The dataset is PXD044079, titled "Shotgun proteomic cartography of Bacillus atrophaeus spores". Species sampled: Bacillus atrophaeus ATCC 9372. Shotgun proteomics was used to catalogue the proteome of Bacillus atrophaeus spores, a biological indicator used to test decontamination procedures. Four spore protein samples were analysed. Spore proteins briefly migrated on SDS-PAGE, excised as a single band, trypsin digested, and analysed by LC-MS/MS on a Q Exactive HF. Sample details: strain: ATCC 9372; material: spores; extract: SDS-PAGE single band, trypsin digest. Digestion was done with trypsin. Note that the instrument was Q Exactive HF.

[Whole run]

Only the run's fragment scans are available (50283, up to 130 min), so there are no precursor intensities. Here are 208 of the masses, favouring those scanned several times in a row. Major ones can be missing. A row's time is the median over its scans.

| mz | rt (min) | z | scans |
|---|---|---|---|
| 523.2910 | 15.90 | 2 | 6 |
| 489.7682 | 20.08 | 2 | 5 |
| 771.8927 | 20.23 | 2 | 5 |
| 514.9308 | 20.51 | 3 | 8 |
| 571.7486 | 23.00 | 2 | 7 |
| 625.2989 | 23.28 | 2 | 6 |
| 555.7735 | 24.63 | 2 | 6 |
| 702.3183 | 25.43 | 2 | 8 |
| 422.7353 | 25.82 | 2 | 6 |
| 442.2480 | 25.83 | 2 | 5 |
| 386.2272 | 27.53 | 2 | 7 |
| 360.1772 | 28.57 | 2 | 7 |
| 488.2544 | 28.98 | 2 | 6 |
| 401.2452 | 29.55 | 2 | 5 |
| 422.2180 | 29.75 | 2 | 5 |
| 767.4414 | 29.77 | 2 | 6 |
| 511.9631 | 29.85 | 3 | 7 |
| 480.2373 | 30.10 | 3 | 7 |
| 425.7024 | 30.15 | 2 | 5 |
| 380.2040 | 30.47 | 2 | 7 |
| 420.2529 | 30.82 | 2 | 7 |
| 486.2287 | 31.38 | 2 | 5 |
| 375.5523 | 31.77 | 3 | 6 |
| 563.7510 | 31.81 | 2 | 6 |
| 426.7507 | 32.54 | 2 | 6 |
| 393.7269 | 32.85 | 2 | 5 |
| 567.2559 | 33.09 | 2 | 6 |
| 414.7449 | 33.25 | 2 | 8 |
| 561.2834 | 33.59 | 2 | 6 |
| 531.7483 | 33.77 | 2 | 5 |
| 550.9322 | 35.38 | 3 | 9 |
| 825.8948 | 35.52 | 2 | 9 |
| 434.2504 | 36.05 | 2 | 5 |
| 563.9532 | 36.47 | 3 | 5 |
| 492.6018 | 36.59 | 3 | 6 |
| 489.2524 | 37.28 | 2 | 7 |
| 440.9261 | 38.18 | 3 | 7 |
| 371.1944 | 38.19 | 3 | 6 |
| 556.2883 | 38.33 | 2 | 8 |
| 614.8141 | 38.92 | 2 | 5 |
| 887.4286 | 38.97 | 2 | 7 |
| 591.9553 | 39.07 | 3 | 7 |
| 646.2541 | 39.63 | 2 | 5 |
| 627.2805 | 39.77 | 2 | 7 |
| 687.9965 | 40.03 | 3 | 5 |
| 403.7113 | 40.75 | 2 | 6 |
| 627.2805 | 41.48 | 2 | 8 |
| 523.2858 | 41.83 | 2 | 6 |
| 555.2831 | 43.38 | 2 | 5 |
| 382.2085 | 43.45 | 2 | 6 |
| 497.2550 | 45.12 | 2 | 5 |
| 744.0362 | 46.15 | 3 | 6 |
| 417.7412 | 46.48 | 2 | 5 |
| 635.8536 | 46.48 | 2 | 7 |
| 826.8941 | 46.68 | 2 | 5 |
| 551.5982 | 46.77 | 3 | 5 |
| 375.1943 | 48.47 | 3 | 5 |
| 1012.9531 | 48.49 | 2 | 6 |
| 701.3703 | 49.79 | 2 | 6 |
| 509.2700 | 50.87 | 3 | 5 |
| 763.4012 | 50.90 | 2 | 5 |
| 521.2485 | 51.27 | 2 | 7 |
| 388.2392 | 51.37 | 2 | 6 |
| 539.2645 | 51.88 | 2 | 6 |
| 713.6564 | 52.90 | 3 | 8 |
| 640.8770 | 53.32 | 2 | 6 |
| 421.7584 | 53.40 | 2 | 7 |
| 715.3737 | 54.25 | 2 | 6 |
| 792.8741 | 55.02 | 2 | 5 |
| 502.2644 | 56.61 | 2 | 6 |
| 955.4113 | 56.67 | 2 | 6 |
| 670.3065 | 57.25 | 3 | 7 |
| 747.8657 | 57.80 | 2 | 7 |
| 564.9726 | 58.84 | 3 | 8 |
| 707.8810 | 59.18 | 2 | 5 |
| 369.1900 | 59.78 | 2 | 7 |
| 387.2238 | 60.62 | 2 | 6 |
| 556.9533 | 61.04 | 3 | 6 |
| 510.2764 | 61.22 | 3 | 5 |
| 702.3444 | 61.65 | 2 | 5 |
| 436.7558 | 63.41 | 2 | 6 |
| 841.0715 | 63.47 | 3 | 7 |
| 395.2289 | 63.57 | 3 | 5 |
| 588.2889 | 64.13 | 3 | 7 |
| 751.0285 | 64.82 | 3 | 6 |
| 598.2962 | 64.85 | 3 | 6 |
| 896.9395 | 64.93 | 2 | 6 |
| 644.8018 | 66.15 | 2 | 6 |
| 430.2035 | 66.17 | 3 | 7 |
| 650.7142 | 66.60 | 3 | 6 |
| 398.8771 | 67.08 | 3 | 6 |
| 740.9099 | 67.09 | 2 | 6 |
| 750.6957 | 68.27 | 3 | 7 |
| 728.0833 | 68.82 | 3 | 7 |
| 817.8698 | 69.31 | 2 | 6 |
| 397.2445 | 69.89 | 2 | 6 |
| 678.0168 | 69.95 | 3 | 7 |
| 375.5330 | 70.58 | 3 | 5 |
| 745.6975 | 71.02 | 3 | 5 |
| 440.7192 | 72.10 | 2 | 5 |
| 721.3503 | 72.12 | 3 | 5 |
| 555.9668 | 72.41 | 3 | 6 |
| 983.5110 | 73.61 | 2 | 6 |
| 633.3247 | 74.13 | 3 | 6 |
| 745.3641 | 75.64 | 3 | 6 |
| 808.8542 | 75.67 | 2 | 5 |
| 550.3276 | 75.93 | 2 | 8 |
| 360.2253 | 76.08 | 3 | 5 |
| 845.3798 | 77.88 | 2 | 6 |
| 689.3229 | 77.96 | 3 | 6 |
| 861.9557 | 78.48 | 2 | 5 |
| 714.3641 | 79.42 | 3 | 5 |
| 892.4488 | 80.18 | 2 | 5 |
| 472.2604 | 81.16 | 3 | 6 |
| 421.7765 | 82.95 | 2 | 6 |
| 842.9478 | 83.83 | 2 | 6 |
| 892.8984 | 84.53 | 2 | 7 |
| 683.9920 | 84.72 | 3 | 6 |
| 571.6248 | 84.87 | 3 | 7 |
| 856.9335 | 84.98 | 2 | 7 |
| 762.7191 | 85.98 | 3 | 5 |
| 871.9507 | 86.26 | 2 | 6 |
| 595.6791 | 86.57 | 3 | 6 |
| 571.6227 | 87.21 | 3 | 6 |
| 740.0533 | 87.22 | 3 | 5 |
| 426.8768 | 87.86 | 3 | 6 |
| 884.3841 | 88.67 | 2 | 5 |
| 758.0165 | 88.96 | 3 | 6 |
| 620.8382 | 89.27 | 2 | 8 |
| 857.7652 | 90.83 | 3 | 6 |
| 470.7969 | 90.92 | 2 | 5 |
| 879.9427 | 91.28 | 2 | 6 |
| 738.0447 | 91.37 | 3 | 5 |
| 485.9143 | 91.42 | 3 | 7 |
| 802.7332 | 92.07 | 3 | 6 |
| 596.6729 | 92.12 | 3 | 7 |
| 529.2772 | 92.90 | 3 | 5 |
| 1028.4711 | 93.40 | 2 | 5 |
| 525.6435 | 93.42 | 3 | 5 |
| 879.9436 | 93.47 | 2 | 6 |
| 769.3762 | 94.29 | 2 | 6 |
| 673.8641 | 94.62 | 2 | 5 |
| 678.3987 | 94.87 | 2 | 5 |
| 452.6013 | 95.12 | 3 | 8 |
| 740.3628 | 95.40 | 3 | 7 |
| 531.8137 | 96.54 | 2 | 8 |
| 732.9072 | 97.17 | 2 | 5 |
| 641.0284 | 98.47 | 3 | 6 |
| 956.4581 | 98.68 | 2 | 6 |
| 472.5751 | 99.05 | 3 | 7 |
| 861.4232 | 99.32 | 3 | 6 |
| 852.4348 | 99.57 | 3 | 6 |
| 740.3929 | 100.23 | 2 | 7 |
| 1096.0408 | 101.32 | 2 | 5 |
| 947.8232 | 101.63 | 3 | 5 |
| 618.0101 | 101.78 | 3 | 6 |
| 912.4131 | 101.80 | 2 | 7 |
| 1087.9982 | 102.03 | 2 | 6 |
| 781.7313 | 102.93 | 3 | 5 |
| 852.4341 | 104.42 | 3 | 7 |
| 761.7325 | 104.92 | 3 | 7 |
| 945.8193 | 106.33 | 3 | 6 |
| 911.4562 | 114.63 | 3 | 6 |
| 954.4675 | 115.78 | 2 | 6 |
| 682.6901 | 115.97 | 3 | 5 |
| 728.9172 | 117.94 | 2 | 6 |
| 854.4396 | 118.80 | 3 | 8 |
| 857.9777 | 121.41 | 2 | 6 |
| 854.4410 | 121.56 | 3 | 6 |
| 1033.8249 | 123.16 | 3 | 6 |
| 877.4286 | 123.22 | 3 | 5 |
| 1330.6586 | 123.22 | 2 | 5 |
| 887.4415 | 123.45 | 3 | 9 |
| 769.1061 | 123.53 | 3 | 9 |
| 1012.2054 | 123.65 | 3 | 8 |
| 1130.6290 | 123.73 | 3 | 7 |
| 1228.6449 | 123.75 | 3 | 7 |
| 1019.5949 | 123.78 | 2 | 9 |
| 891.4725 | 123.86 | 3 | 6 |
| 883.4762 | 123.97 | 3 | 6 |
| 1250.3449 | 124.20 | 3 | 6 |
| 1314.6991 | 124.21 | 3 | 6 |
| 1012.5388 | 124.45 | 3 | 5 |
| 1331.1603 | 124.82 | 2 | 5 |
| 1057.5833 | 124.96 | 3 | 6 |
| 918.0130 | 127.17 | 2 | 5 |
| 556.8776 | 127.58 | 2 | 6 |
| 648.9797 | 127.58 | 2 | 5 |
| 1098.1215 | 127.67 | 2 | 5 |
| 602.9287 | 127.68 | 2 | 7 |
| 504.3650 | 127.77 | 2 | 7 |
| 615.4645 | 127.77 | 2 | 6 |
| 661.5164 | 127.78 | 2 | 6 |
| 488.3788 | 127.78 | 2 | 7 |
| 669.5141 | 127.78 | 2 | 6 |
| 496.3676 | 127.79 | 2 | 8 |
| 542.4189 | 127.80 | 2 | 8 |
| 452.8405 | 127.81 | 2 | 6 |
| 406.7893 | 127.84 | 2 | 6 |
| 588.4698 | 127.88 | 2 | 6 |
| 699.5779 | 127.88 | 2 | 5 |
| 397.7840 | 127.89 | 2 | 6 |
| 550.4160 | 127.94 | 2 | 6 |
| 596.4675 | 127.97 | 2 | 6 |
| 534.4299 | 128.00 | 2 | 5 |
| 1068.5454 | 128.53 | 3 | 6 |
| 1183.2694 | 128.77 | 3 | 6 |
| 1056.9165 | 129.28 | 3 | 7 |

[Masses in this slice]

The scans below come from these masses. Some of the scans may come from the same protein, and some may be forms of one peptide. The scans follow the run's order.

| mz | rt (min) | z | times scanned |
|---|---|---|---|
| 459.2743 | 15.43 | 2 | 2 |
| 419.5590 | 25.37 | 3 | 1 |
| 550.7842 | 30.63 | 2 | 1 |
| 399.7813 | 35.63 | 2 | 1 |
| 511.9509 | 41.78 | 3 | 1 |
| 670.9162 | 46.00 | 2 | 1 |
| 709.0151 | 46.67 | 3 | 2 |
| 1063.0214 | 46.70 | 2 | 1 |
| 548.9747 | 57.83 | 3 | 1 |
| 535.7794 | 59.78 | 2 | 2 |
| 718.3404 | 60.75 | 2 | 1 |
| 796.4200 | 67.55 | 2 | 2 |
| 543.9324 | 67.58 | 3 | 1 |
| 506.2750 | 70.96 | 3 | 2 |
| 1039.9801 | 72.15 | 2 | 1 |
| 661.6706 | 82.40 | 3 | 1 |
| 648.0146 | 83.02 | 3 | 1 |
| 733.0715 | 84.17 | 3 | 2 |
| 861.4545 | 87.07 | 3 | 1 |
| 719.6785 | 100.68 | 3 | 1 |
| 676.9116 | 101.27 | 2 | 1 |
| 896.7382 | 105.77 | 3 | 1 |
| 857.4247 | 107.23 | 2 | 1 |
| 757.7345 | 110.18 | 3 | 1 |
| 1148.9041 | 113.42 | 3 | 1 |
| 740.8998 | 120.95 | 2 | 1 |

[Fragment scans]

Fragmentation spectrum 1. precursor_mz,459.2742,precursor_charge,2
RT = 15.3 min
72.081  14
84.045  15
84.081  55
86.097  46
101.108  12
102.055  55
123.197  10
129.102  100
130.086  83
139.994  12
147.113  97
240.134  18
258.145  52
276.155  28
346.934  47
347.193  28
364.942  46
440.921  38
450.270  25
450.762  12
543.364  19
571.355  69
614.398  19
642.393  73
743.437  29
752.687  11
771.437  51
Candidate: RVTTIAEK (good)
Source protein: Glycine--tRNA ligase beta subunit (glyS, A0ABM5LYU8)
What each peak is: 129.10 y1-H2O | 147.11 y1 | 130.09 y1-NH3 | 642.39 b6 | 571.36 b5 | 84.08 Imm-K-NH3 | 102.06 Imm-E | 258.15 y2-H2O | 771.44 b7 | 86.10 Imm-L/I | 743.44 a7 | 347.19 y3 | 276.16 y2 | 450.27 prec-H2O²⁺ | 543.36 a5 | 614.40 a6 | 84.05 Imm-E-H2O | 72.08 Imm-V | 450.76 prec-NH3²⁺ | 101.11 Imm-K

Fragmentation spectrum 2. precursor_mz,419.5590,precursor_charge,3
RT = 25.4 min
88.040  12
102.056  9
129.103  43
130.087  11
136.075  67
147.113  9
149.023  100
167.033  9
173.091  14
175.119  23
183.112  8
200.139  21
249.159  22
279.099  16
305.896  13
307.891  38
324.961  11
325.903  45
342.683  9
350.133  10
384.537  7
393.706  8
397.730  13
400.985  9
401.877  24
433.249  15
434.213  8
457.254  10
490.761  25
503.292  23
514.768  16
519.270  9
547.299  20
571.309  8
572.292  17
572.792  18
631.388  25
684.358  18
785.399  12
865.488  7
Candidate: LYDAYKEAKR (firm)
Source protein: Glycine--tRNA ligase beta subunit (glyS, A0ABM5LYU8)
What each peak is: 136.08 Imm-Y | 631.39 y5 | 490.76 y8²⁺ | 175.12 y1 | 503.29 y4 | 249.16 a2 | 572.79 y9²⁺ M+1 | 572.29 y9²⁺ | 433.25 y7²⁺ | 397.73 y6²⁺ | 88.04 Imm-D | 350.13 YDA internal | 102.06 Imm-E | 865.49 y7

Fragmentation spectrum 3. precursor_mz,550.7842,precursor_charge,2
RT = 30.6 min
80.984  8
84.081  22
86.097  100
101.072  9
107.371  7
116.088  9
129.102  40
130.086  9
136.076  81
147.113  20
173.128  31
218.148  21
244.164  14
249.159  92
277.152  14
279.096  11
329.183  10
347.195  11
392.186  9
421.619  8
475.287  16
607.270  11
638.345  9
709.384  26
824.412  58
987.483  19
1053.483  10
Relative to scan 2, this peptide measures about 156.10 Da lighter. Shifted by that mass: scan 2's y4 to 347.20 (y3 here), y5 to 475.29 (y4 here), y7 to 709.38 (y6 here).
Candidate: LYDAYKEAK (firm)
Source protein: Glycine--tRNA ligase beta subunit (glyS, A0ABM5LYU8)
What each peak is: 86.10 Imm-L/I | 249.16 a2 | 136.08 Imm-Y | 824.41 y7 | 129.10 y1-H2O | 709.38 y6 | 84.08 Imm-K-NH3 | 218.15 y2 | 147.11 y1 | 987.48 y8 | 475.29 y4 | 277.15 b2 | 279.10 YD internal | 347.20 y3 | 329.18 y3-H2O | 392.19 b3 | 638.35 y5 | 130.09 y1-NH3

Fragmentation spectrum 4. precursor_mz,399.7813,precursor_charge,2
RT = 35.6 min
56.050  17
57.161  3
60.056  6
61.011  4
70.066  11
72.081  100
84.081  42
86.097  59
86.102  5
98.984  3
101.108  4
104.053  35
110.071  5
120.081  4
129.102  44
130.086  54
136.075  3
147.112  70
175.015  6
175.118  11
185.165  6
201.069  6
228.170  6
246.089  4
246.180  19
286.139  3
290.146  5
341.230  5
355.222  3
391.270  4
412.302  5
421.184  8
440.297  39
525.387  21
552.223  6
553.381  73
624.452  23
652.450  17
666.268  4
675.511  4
Candidate: RLAVLVK (good)
Source protein: Glycine--tRNA ligase beta subunit (glyS, A0ABM5LYU8)
What each peak is: 72.08 Imm-V | 553.38 b5 | 147.11 y1 | 86.10 Imm-L/I | 130.09 y1-NH3 | 129.10 y1-H2O | 84.08 Imm-K-NH3 | 440.30 b4 | 624.45 a6 | 525.39 a5 | 246.18 y2 | 652.45 b6 | 228.17 y2-H2O | 341.23 b3 | 412.30 a4 | 391.27 prec-NH3²⁺ | 101.11 Imm-K

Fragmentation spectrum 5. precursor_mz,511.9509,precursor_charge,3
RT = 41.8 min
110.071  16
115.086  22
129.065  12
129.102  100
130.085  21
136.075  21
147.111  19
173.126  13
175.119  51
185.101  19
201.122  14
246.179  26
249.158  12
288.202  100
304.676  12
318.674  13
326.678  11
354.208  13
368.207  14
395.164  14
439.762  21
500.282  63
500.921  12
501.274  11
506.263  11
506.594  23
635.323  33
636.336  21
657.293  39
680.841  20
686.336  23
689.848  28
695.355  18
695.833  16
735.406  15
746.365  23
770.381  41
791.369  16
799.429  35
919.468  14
Candidate: LKEQHVIADPDIR (firm)
Source protein: Glycine--tRNA ligase beta subunit (glyS, A0ABM5LYU8)
What each peak is: 288.20 y2 | 500.28 y4 | 175.12 y1 | 799.43 y7 | 686.34 y6 | 636.34 b5 | 110.07 Imm-H | 735.41 b6 | 395.16 EQH internal | 368.21 b6²⁺ | 318.67 b5²⁺ | 354.21 b3-NH3 | 506.26 prec-NH3³⁺

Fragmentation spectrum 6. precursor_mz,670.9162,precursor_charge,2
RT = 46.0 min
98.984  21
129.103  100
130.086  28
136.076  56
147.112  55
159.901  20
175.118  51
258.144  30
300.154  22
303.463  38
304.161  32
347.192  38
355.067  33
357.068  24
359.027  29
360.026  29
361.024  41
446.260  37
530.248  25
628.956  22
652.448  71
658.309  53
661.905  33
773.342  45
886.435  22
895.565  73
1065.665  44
Candidate: RLAVLVKDVAEK (good)
Source protein: Glycine--tRNA ligase beta subunit (glyS, A0ABM5LYU8)
What each peak is: 129.10 y1-H2O | 895.57 b8 | 652.45 b6 | 147.11 y1 | 1065.67 b10 | 347.19 y3 | 446.26 y4 | 661.91 prec-H2O²⁺ | 258.14 y2-H2O | 130.09 y1-NH3 | 300.15 VAE internal

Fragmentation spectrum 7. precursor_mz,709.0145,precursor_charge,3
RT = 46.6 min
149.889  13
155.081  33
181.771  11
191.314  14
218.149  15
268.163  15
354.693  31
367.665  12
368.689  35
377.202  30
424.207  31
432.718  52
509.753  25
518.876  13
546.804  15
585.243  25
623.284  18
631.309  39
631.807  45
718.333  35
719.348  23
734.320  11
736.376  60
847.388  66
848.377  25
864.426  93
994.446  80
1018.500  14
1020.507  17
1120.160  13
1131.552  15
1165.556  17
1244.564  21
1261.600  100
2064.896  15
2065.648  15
Candidate: KGEHGNIQPGLFENEQEAK (good)
Source protein: Glycine--tRNA ligase beta subunit (glyS, A0ABM5LYU8)
What each peak is: 1261.60 y11 | 864.43 b8 | 994.45 y8 | 847.39 y7 | 736.38 b7 | 432.72 b8²⁺ | 631.81 y11²⁺ M+1 | 631.31 y11²⁺ | 718.33 y6 | 368.69 b7²⁺ | 155.08 PG internal | 424.21 b8-NH3²⁺ | 509.75 b10²⁺ | 719.35 b7-NH3 | 1244.56 y11-NH3 | 623.28 b6 | 268.16 PGL internal | 218.15 y2 | 1018.50 b10

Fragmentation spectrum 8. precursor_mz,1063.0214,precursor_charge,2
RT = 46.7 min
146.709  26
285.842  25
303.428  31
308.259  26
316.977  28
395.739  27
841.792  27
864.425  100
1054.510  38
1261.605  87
Candidate: KGEHGNIQPGLFENEQEAK (tentative)
Source protein: Glycine--tRNA ligase beta subunit (glyS, A0ABM5LYU8), if the peptide is right
What each peak is: 864.43 b8 | 1261.61 y11 | 1054.51 prec-NH3²⁺

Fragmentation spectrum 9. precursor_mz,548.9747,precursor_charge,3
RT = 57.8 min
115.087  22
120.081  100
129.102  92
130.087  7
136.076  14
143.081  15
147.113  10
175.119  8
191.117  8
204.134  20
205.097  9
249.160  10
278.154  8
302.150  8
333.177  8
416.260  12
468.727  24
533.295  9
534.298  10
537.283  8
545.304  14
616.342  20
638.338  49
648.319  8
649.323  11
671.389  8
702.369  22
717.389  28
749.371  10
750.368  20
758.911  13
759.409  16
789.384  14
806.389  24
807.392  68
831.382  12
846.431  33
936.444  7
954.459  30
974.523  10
Candidate: KLGAPGFKETAEALGR (firm)
Source protein: Glycine--tRNA ligase beta subunit (glyS, A0ABM5LYU8)
What each peak is: 120.08 Imm-F | 638.34 y12²⁺ | 846.43 y8 | 717.39 y7 | 702.37 y14²⁺ | 616.34 y6 | 759.41 y15²⁺ M+1 | 545.30 y5 | 758.91 y15²⁺ | 416.26 y4 | 974.52 y9 | 175.12 y1 | 302.15 PGF internal | 671.39 b7
Looks chimeric with: AAFGTDSLEGK (2+), giving 143.08 b2 | 147.11 y1 | 204.13 y2 | 333.18 y3 | 533.30 y5 | 648.32 y6 | 749.37 y7 | 806.39 y8

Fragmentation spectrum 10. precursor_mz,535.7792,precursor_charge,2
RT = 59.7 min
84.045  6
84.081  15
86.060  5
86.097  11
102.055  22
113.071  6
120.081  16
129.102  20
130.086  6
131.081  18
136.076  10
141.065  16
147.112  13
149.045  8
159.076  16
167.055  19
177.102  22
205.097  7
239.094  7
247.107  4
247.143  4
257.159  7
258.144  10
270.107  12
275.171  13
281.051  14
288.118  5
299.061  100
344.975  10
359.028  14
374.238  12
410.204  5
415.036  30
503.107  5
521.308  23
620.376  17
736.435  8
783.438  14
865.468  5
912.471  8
Candidate: GTEYVFVQK (firm)
Source protein: Glycine--tRNA ligase beta subunit (glyS, A0ABM5LYU8)
What each peak is: 521.31 y4 | 102.06 Imm-E | 129.10 y1-H2O | 131.08 a2 | 620.38 y5 | 141.07 b2-H2O | 159.08 b2 | 120.08 Imm-F | 84.08 Imm-K-NH3 | 783.44 y6 | 147.11 y1 | 275.17 y2 | 374.24 y3 | 270.11 b3-H2O | 136.08 Imm-Y | 258.14 y2-NH3 | 257.16 y2-H2O | 130.09 y1-NH3 | 84.05 Imm-E-H2O | 410.20 YVF internal | 288.12 b3

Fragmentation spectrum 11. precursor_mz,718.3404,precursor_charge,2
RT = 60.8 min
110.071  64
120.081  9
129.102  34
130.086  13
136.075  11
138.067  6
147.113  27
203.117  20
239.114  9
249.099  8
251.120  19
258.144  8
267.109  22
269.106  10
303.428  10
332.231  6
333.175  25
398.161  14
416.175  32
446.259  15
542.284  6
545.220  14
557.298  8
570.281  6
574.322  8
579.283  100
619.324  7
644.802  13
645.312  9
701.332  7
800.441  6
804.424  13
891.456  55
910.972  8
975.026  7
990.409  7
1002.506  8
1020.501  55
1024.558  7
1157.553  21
Candidate: FMHESMVQLGEK (firm)
Source protein: Glycine--tRNA ligase beta subunit (glyS, A0ABM5LYU8)
What each peak is: 579.28 y10²⁺ | 110.07 Imm-H | 1020.50 y9 | 891.46 y8 | 129.10 y1-H2O | 416.18 b3 | 147.11 y1 | 333.18 y3 | 267.11 HE internal | 1157.55 y10 | 251.12 a2 | 446.26 y4 | 545.22 b4 | 398.16 b3-H2O | 130.09 y1-NH3 | 644.80 y11²⁺ | 804.42 y7 | 269.11 MH internal | 120.08 Imm-F | 239.11 HE-CO internal | 258.14 y2-H2O | 249.10 HE-H2O internal | 574.32 y5 | 557.30 y5-NH3 | 1002.51 y9-H2O | 990.41 b8 | 570.28 y10-H2O²⁺

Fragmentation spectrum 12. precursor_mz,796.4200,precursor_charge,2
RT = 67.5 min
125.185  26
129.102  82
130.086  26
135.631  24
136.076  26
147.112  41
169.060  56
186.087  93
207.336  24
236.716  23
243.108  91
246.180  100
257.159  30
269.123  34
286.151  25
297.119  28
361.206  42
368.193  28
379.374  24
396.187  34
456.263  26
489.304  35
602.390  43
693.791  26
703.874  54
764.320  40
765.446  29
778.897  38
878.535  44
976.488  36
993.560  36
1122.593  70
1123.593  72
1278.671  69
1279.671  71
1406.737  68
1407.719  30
Candidate: GQGAGVEDLYIKDVK (firm)
Source protein: Glycine--tRNA ligase beta subunit (glyS, A0ABM5LYU8)
What each peak is: 246.18 y2 | 186.09 b2 | 243.11 b3 | 129.10 y1-H2O | 1123.59 y9 M+1 | 1279.67 y11 M+1 | 1122.59 y9 | 1278.67 y11 | 1406.74 y13 | 169.06 b2-NH3 | 703.87 y13²⁺ | 878.54 y7 | 602.39 y5 | 361.21 y3 | 147.11 y1 | 993.56 y8 | 489.30 y4 | 765.45 y6 | 297.12 b4-NH3 | 136.08 Imm-Y | 130.09 y1-NH3

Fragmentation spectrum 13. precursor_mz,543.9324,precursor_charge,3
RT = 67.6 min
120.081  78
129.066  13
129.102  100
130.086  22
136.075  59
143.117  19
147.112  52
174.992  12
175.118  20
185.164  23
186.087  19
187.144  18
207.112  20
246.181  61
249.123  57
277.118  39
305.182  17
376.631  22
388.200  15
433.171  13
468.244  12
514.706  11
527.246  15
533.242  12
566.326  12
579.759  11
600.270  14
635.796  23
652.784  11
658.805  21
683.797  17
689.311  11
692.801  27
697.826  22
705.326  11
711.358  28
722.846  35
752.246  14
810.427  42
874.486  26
Candidate: GQGAGVEDLYIKDVK, carrying a calcium ion in place of two protons (+37.947 Da) at an undetermined site (tentative)
Source protein: Glycine--tRNA ligase beta subunit (glyS, A0ABM5LYU8), if the peptide is right
What each peak is: 129.10 y1-H2O | 246.18 y2 | 136.08 Imm-Y | 147.11 y1 | 722.85 y13²⁺ | 692.80 b13²⁺ | 130.09 y1-NH3 | 186.09 b2 | 683.80 b13-H2O²⁺ | 752.25 b8

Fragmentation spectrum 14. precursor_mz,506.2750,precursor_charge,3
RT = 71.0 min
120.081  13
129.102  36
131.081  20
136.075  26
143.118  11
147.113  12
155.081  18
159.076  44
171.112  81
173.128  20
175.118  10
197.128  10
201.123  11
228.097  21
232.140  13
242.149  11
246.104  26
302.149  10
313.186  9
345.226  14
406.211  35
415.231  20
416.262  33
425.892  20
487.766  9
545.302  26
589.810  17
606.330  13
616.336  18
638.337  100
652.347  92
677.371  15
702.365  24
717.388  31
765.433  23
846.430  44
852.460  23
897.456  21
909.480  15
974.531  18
Against scan 9, this peptide measures about 128.10 Da lighter. Shared peaks include that scan's y4, y5, y6, y7, y8, y9, y12²⁺ and y14²⁺.
Candidate: LGAPGFKETAEALGR (firm)
Source protein: Glycine--tRNA ligase beta subunit (glyS, A0ABM5LYU8)
What each peak is: 638.34 y12²⁺ | 171.11 b2 | 846.43 y8 | 416.26 y4 | 717.39 y7 | 545.30 y5 | 702.37 y14²⁺ | 425.89 y12³⁺ | 974.53 y9 | 616.34 y6 | 155.08 PG internal | 589.81 y11²⁺ | 345.23 y3 | 120.08 Imm-F | 232.14 y2 | 242.15 b3 | 143.12 a2 | 175.12 y1 | 302.15 PGF internal | 487.77 y9²⁺
Looks chimeric with: TGSLFVC(cam)VK (2+), giving 147.11 y1 | 159.08 b2 | 406.21 y3 | 652.35 y5 | 765.43 y6 | 852.46 y7 | 909.48 y8

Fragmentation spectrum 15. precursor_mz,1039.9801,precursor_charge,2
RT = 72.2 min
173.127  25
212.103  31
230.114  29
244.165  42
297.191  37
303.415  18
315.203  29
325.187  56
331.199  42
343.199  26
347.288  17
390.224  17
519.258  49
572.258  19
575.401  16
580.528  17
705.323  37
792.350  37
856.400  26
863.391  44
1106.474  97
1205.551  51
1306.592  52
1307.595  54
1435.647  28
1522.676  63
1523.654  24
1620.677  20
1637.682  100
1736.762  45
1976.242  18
Candidate: AASIVDSETVNEASGEGMSPK (firm)
Source protein: Hydrolase involved in teichuronic acid synthesis (BATR1942_15675, A0ABM5M1M2)
What each peak is: 1637.68 y16 | 1106.47 y11 | 1522.68 y15 | 325.19 b4-H2O | 1307.60 y13 M+1 | 1306.59 y13 | 1205.55 y12 | 519.26 y5 | 1736.76 y17 | 863.39 y9 | 244.17 y2 | 331.20 y3 | 792.35 y8 | 705.32 y7 | 212.10 b3-H2O | 230.11 b3 | 315.20 a4 | 1435.65 y14 | 856.40 b9-H2O | 343.20 b4 | 1620.68 y16-NH3

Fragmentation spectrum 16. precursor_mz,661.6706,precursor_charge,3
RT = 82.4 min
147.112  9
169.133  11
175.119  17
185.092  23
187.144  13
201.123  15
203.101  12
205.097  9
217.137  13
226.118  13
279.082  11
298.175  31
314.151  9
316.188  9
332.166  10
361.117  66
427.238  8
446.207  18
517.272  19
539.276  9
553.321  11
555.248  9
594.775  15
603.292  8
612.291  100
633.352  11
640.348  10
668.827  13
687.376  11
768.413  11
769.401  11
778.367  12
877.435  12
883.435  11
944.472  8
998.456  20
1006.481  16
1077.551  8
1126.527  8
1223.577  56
Candidate: TTLMVTLPQDDQSGALHR (firm)
Source protein: Prephenate dehydratase (pheA, A0ABM5LZE9)
What each peak is: 612.29 y11²⁺ | 1223.58 y11 | 298.18 b3-H2O | 185.09 b2-H2O | 998.46 y9 | 175.12 y1 | 201.12 VT internal | 226.12 PQ internal | 668.83 y12²⁺ | 203.10 b2 | 883.44 y8 | 553.32 y5 | 768.41 y7 | 640.35 y6 | 332.17 MVT internal | 555.25 y10-NH3²⁺ | 316.19 b3 | 314.15 MVT-H2O internal | 603.29 y11-H2O²⁺ | 1126.53 y10

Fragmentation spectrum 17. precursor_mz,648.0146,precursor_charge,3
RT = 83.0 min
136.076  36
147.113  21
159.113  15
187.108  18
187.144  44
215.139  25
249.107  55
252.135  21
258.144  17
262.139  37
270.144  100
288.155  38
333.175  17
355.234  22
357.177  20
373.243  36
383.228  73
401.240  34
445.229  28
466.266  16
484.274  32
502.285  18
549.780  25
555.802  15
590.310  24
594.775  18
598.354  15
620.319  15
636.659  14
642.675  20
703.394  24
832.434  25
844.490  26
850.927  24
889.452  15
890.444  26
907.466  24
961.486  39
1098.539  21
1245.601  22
Candidate: KLENIVFHEELGSLADK (firm)
Source protein: Glycine--tRNA ligase beta subunit (glyS, A0ABM5LYU8)
What each peak is: 961.49 y9 | 262.14 y2 | 844.49 b7 | 549.78 y10²⁺ | 832.43 y8 | 907.47 y16²⁺ | 703.39 y7 | 590.31 y6 | 850.93 y15²⁺ | 1245.60 y11 | 1098.54 y10 | 147.11 y1 | 357.18 LEN internal | 333.18 y3 | 258.14 y5-H2O²⁺ | 555.80 b9²⁺ | 620.32 b10²⁺ | 598.35 b5 | 889.45 b16-H2O²⁺

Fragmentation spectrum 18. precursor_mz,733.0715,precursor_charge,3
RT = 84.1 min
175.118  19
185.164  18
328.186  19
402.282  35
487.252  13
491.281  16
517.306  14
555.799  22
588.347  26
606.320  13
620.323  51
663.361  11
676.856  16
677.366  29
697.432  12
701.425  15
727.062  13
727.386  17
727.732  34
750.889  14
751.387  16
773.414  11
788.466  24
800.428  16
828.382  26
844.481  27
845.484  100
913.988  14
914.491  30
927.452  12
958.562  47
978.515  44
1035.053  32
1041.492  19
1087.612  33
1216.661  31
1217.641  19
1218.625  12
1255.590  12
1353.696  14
Relative to scan 17, this peptide measures about 255.17 Da heavier. The peaks in common include that scan's b7, b9²⁺ and b10²⁺. Shifted by that mass: that scan's y1 to 402.28 (y3 here), y2 to 517.31 (y4 here), y3 to 588.35 (y5 here), y6 to 845.48 (y8 here), y7 to 958.56 (y9 here).
Candidate: KLENIVFHEELGSLADKVR (firm)
Source protein: Glycine--tRNA ligase beta subunit (glyS, A0ABM5LYU8)
What each peak is: 845.48 y8 | 620.32 b10²⁺ | 958.56 y9 | 978.52 y17²⁺ | 402.28 y3 | 1087.61 y10 | 1035.05 y18²⁺ | 1216.66 y11 | 914.49 y16²⁺ M+1 | 677.37 y12²⁺ | 844.48 b7 | 588.35 y5 | 788.47 y7 | 555.80 b9²⁺ | 175.12 y1 | 727.39 prec-NH3³⁺ | 676.86 b11²⁺ | 491.28 b8²⁺ | 751.39 y13²⁺ M+1 | 800.43 y14²⁺ | 701.43 y6 | 517.31 y4 | 1353.70 y12 | 913.99 y16²⁺ | 750.89 y13²⁺ | 727.06 prec-H2O³⁺ | 697.43 b6

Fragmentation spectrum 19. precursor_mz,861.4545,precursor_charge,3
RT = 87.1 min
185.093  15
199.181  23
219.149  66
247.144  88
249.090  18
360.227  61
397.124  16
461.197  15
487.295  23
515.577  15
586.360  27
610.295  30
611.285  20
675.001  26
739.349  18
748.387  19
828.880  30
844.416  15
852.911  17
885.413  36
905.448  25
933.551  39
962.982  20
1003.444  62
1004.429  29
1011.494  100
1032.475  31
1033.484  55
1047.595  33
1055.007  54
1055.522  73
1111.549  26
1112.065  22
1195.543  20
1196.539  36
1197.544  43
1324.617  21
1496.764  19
Candidate: FVILSPDENAGYEVNPHLVSRPK with an M+1 precursor (good)
Source protein: Prephenate dehydratase (pheA, A0ABM5LZE9)
What each peak is: 1011.49 y18²⁺ | 247.14 b2 | 219.15 a2 | 360.23 b3 | 1055.01 y19²⁺ | 933.55 y8 | 1047.60 y9 | 586.36 y5 | 1111.55 y20²⁺ | 905.45 y16²⁺ | 487.30 y4 | 748.39 y13²⁺

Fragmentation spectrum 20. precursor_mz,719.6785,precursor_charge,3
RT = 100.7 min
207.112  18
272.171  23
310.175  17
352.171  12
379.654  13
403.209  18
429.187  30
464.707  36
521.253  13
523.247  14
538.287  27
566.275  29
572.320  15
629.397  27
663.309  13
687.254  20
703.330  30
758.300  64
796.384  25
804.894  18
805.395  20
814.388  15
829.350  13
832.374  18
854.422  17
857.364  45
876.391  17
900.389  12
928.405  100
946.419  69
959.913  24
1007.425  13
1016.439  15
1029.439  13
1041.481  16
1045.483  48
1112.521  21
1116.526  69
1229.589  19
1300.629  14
Candidate: M(ox)LGEE(-h2o)EAVAIAVNEHYMPR (speculative); or M(ox)LGEEE(-h2o)AVAIAVNEHYMPR (speculative); or M(ox)LGE(-h2o)EEAVAIAVNEHYMPR (speculative)
Source protein: Glycine--tRNA ligase beta subunit (glyS, A0ABM5LYU8)
What each peak is for the leading candidate: 928.41 b9 | 1116.53 y9 | 946.42 y7 | 758.30 b7 | 1045.48 y8 | 857.36 b8 | 464.71 y7-H2O²⁺ | 703.33 y5 | 429.19 b4-H2O | 566.28 y4 | 796.38 b15²⁺ | 272.17 y2 | 1112.52 b11 | 687.25 b6 | 1229.59 y10 | 403.21 y3 | 832.37 y6 | 1041.48 b10 | 1300.63 y11 | 523.25 y8²⁺ | 352.17 y5²⁺

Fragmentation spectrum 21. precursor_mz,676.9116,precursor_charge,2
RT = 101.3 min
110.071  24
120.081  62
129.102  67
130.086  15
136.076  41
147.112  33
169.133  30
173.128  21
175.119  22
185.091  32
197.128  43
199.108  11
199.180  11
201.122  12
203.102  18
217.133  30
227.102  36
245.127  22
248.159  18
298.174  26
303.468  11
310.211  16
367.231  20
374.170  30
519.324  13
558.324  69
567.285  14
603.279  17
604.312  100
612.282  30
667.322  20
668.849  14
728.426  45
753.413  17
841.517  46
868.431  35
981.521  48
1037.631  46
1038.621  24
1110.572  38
Candidate: TTLPVIGIPVQSK (firm)
Source protein: N5-carboxyaminoimidazole ribonucleotide mutase (purE, A0ABM5LTA1)
What each peak is: 558.32 y5 | 129.10 y1-H2O | 1037.63 y10 | 841.52 y8 | 728.43 y7 | 147.11 y1 | 185.09 b2-H2O | 298.17 b3-H2O | 367.23 PVIG internal | 203.10 b2 | 310.21 LPV internal | 130.09 y1-NH3 | 519.32 y10²⁺

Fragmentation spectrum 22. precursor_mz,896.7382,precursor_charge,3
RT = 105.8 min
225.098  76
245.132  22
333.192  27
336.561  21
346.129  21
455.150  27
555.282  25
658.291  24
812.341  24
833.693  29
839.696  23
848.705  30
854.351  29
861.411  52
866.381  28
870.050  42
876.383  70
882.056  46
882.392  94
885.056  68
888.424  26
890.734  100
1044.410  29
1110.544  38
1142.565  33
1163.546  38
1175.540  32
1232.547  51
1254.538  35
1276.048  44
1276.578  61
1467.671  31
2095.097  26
Candidate: no reliable match

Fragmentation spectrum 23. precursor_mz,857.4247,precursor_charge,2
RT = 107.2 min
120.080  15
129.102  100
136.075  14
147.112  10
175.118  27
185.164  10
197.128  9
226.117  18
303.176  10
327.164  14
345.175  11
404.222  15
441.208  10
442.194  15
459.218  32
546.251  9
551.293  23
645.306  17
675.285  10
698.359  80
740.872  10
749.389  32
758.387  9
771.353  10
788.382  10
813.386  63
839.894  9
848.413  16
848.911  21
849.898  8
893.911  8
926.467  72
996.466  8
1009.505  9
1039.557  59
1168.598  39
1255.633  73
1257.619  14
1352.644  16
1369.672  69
Candidate: TDKNSELLDFFTQR (firm)
Source protein: Glycine--tRNA ligase beta subunit (glyS, A0ABM5LYU8)
What each peak is: 698.36 y5 | 1255.63 y10 | 926.47 y7 | 1369.67 y11 | 813.39 y6 | 1039.56 y8 | 1168.60 y9 | 749.39 y12²⁺ | 459.22 b4 | 175.12 y1 | 551.29 y4 | 848.91 prec-NH3²⁺ | 848.41 prec-H2O²⁺ | 1352.64 y11-NH3 | 404.22 y3 | 120.08 Imm-F | 442.19 b4-NH3 | 327.16 b3-H2O | 345.18 b3 | 771.35 b7-NH3 | 303.18 y2 | 675.29 b6 | 788.38 b7 | 441.21 b4-H2O | 740.87 y12-NH3²⁺ | 546.25 b5

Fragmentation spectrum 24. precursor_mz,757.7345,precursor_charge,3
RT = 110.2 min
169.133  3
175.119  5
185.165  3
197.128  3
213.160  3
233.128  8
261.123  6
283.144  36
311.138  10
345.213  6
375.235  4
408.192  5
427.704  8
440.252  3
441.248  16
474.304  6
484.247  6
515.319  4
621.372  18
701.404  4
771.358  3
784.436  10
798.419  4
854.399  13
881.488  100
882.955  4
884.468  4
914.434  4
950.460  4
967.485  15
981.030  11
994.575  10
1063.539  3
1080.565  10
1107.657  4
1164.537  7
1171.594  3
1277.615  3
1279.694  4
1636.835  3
Candidate: YFPVKDQNGDLLPYFVTVR (firm)
Source protein: Glycine--tRNA ligase beta subunit (glyS, A0ABM5LYU8)
What each peak is: 881.49 y7 | 283.14 a2 | 621.37 y5 | 441.25 y7²⁺ | 981.03 y17²⁺ | 311.14 b2 | 784.44 y6 | 994.58 y8 | 233.13 PY-CO internal | 1164.54 b10 | 261.12 PY internal | 474.30 y4 | 175.12 y1 | 408.19 b3 | 1107.66 y9 | 375.24 y3 | 1279.69 y11 | 197.13 PV internal | 169.13 PV-CO internal | 1277.62 b11 | 1636.84 y14 | 440.25 PVKD internal

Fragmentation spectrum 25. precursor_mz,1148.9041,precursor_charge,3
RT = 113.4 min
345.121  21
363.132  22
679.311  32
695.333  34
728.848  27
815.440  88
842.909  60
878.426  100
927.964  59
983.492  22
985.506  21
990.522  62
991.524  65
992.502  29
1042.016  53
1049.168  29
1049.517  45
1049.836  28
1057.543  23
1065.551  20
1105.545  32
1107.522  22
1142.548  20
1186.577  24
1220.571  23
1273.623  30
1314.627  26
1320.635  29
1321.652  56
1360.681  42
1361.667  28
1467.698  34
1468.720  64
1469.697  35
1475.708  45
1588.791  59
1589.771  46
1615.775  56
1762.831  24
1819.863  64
Candidate: YVMNAEQIRHDVIDAVLDSSELEPYSALHK with an M+2 precursor (good)
Source protein: Glycine--tRNA ligase beta subunit (glyS, A0ABM5LYU8)
What each peak is: 878.43 b15²⁺ | 815.44 y7 | 842.91 b14²⁺ | 1588.79 y14 | 927.96 b16²⁺ | 1042.02 b18²⁺ | 1475.71 y13 | 1360.68 y12 | 679.31 b11²⁺ | 1105.55 b9 | 1273.62 y11 | 728.85 b12²⁺ | 1314.63 b23²⁺ | 985.51 y18-NH3²⁺ | 1142.55 prec-NH3³⁺

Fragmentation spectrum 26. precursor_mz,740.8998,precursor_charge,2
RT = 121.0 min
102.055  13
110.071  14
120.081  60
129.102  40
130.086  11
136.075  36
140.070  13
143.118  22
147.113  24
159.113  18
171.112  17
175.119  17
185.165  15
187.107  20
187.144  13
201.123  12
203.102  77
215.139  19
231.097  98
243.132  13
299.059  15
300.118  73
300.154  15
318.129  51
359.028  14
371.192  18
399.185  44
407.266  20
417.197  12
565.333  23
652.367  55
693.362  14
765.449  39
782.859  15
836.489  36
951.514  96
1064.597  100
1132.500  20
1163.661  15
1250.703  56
Candidate: TESVLDAISSAFLK (firm)
Source protein: Hydrolase involved in teichuronic acid synthesis (BATR1942_15675, A0ABM5M1M2)
What each peak is: 1064.60 y10 | 231.10 b2 | 951.51 y9 | 203.10 a2 | 300.12 b3-H2O | 120.08 Imm-F | 1250.70 y12 | 652.37 y6 | 318.13 b3 | 399.19 b4-H2O | 129.10 y1-H2O | 765.45 y7 | 836.49 y8 | 147.11 y1 | 565.33 y5 | 187.11 SV internal | 407.27 y3 | 159.11 SV-CO internal | 300.15 LDA internal | 1163.66 y11 | 102.06 Imm-E | 201.12 IS internal | 417.20 b4 | 130.09 y1-NH3

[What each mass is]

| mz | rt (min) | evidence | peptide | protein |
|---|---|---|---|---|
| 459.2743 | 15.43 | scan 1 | RVTTIAEK | glyS |
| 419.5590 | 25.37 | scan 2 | LYDAYKEAKR | glyS |
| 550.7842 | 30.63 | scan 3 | LYDAYKEAK | glyS |
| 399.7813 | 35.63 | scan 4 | RLAVLVK | glyS |
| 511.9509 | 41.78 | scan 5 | LKEQHVIADPDIR | glyS |
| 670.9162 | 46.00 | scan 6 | RLAVLVKDVAEK | glyS |
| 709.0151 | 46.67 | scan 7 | KGEHGNIQPGLFENEQEAK | glyS |
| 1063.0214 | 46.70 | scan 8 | KGEHGNIQPGLFENEQEAK (uncertain) | glyS, if the peptide is right |
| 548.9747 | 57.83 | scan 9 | KLGAPGFKETAEALGR | glyS |
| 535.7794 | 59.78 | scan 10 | GTEYVFVQK | glyS |
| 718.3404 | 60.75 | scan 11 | FMHESMVQLGEK | glyS |
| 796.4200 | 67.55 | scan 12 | GQGAGVEDLYIKDVK | glyS |
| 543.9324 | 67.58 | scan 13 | GQGAGVEDLYIKDVK, carrying a calcium ion in place of two protons (+37.947 Da) at an undetermined site (only a guess) | glyS, if the peptide is right |
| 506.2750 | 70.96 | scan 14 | LGAPGFKETAEALGR | glyS |
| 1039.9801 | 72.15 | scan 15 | AASIVDSETVNEASGEGMSPK | Hydrolase involved in teichuronic acid synthesis (A0ABM5M1M2) |
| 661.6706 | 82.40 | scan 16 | TTLMVTLPQDDQSGALHR | pheA |
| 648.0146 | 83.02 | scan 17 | KLENIVFHEELGSLADK | glyS |
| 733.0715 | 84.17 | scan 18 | KLENIVFHEELGSLADKVR | glyS |
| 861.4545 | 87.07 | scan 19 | FVILSPDENAGYEVNPHLVSRPK with an M+1 precursor | pheA |
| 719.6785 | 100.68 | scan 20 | M(ox)LGEE(-h2o)EAVAIAVNEHYMPR (site uncertain) | glyS |
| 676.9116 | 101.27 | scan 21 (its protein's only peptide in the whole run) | TTLPVIGIPVQSK | purE (rests on one peptide) |
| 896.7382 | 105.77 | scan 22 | unknown | - |
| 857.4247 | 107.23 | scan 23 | TDKNSELLDFFTQR | glyS |
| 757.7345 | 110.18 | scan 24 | YFPVKDQNGDLLPYFVTVR | glyS |
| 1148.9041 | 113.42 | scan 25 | YVMNAEQIRHDVIDAVLDSSELEPYSALHK with an M+2 precursor | glyS |
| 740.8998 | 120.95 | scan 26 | TESVLDAISSAFLK | Hydrolase involved in teichuronic acid synthesis (A0ABM5M1M2) |

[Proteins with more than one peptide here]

- Scans 1, 2, 3, 4, 5, 6, 7, 9, 10, 11, 12, 14, 17, 18, 20, 23, 24 and 25: 18 peptides of Glycine--tRNA ligase beta subunit (glyS, A0ABM5LYU8). These scans cover residues 19-30, 53-64, 97-120, 207-219, 284-302, 345-371, 419-437, 509-522, 525-554, 561-576 and 583-611 of its 679 residues. Scans 8 and 13 may belong here too.
- Scans 15 and 26: 2 peptides of Hydrolase involved in teichuronic acid synthesis (BATR1942_15675, A0ABM5M1M2). These scans cover residues 116-129 and 178-198 of its 226 residues.
- Scans 16 and 19: 2 peptides of Prephenate dehydratase (pheA, A0ABM5LZE9). These scans cover residues 178-218 of its 285 residues.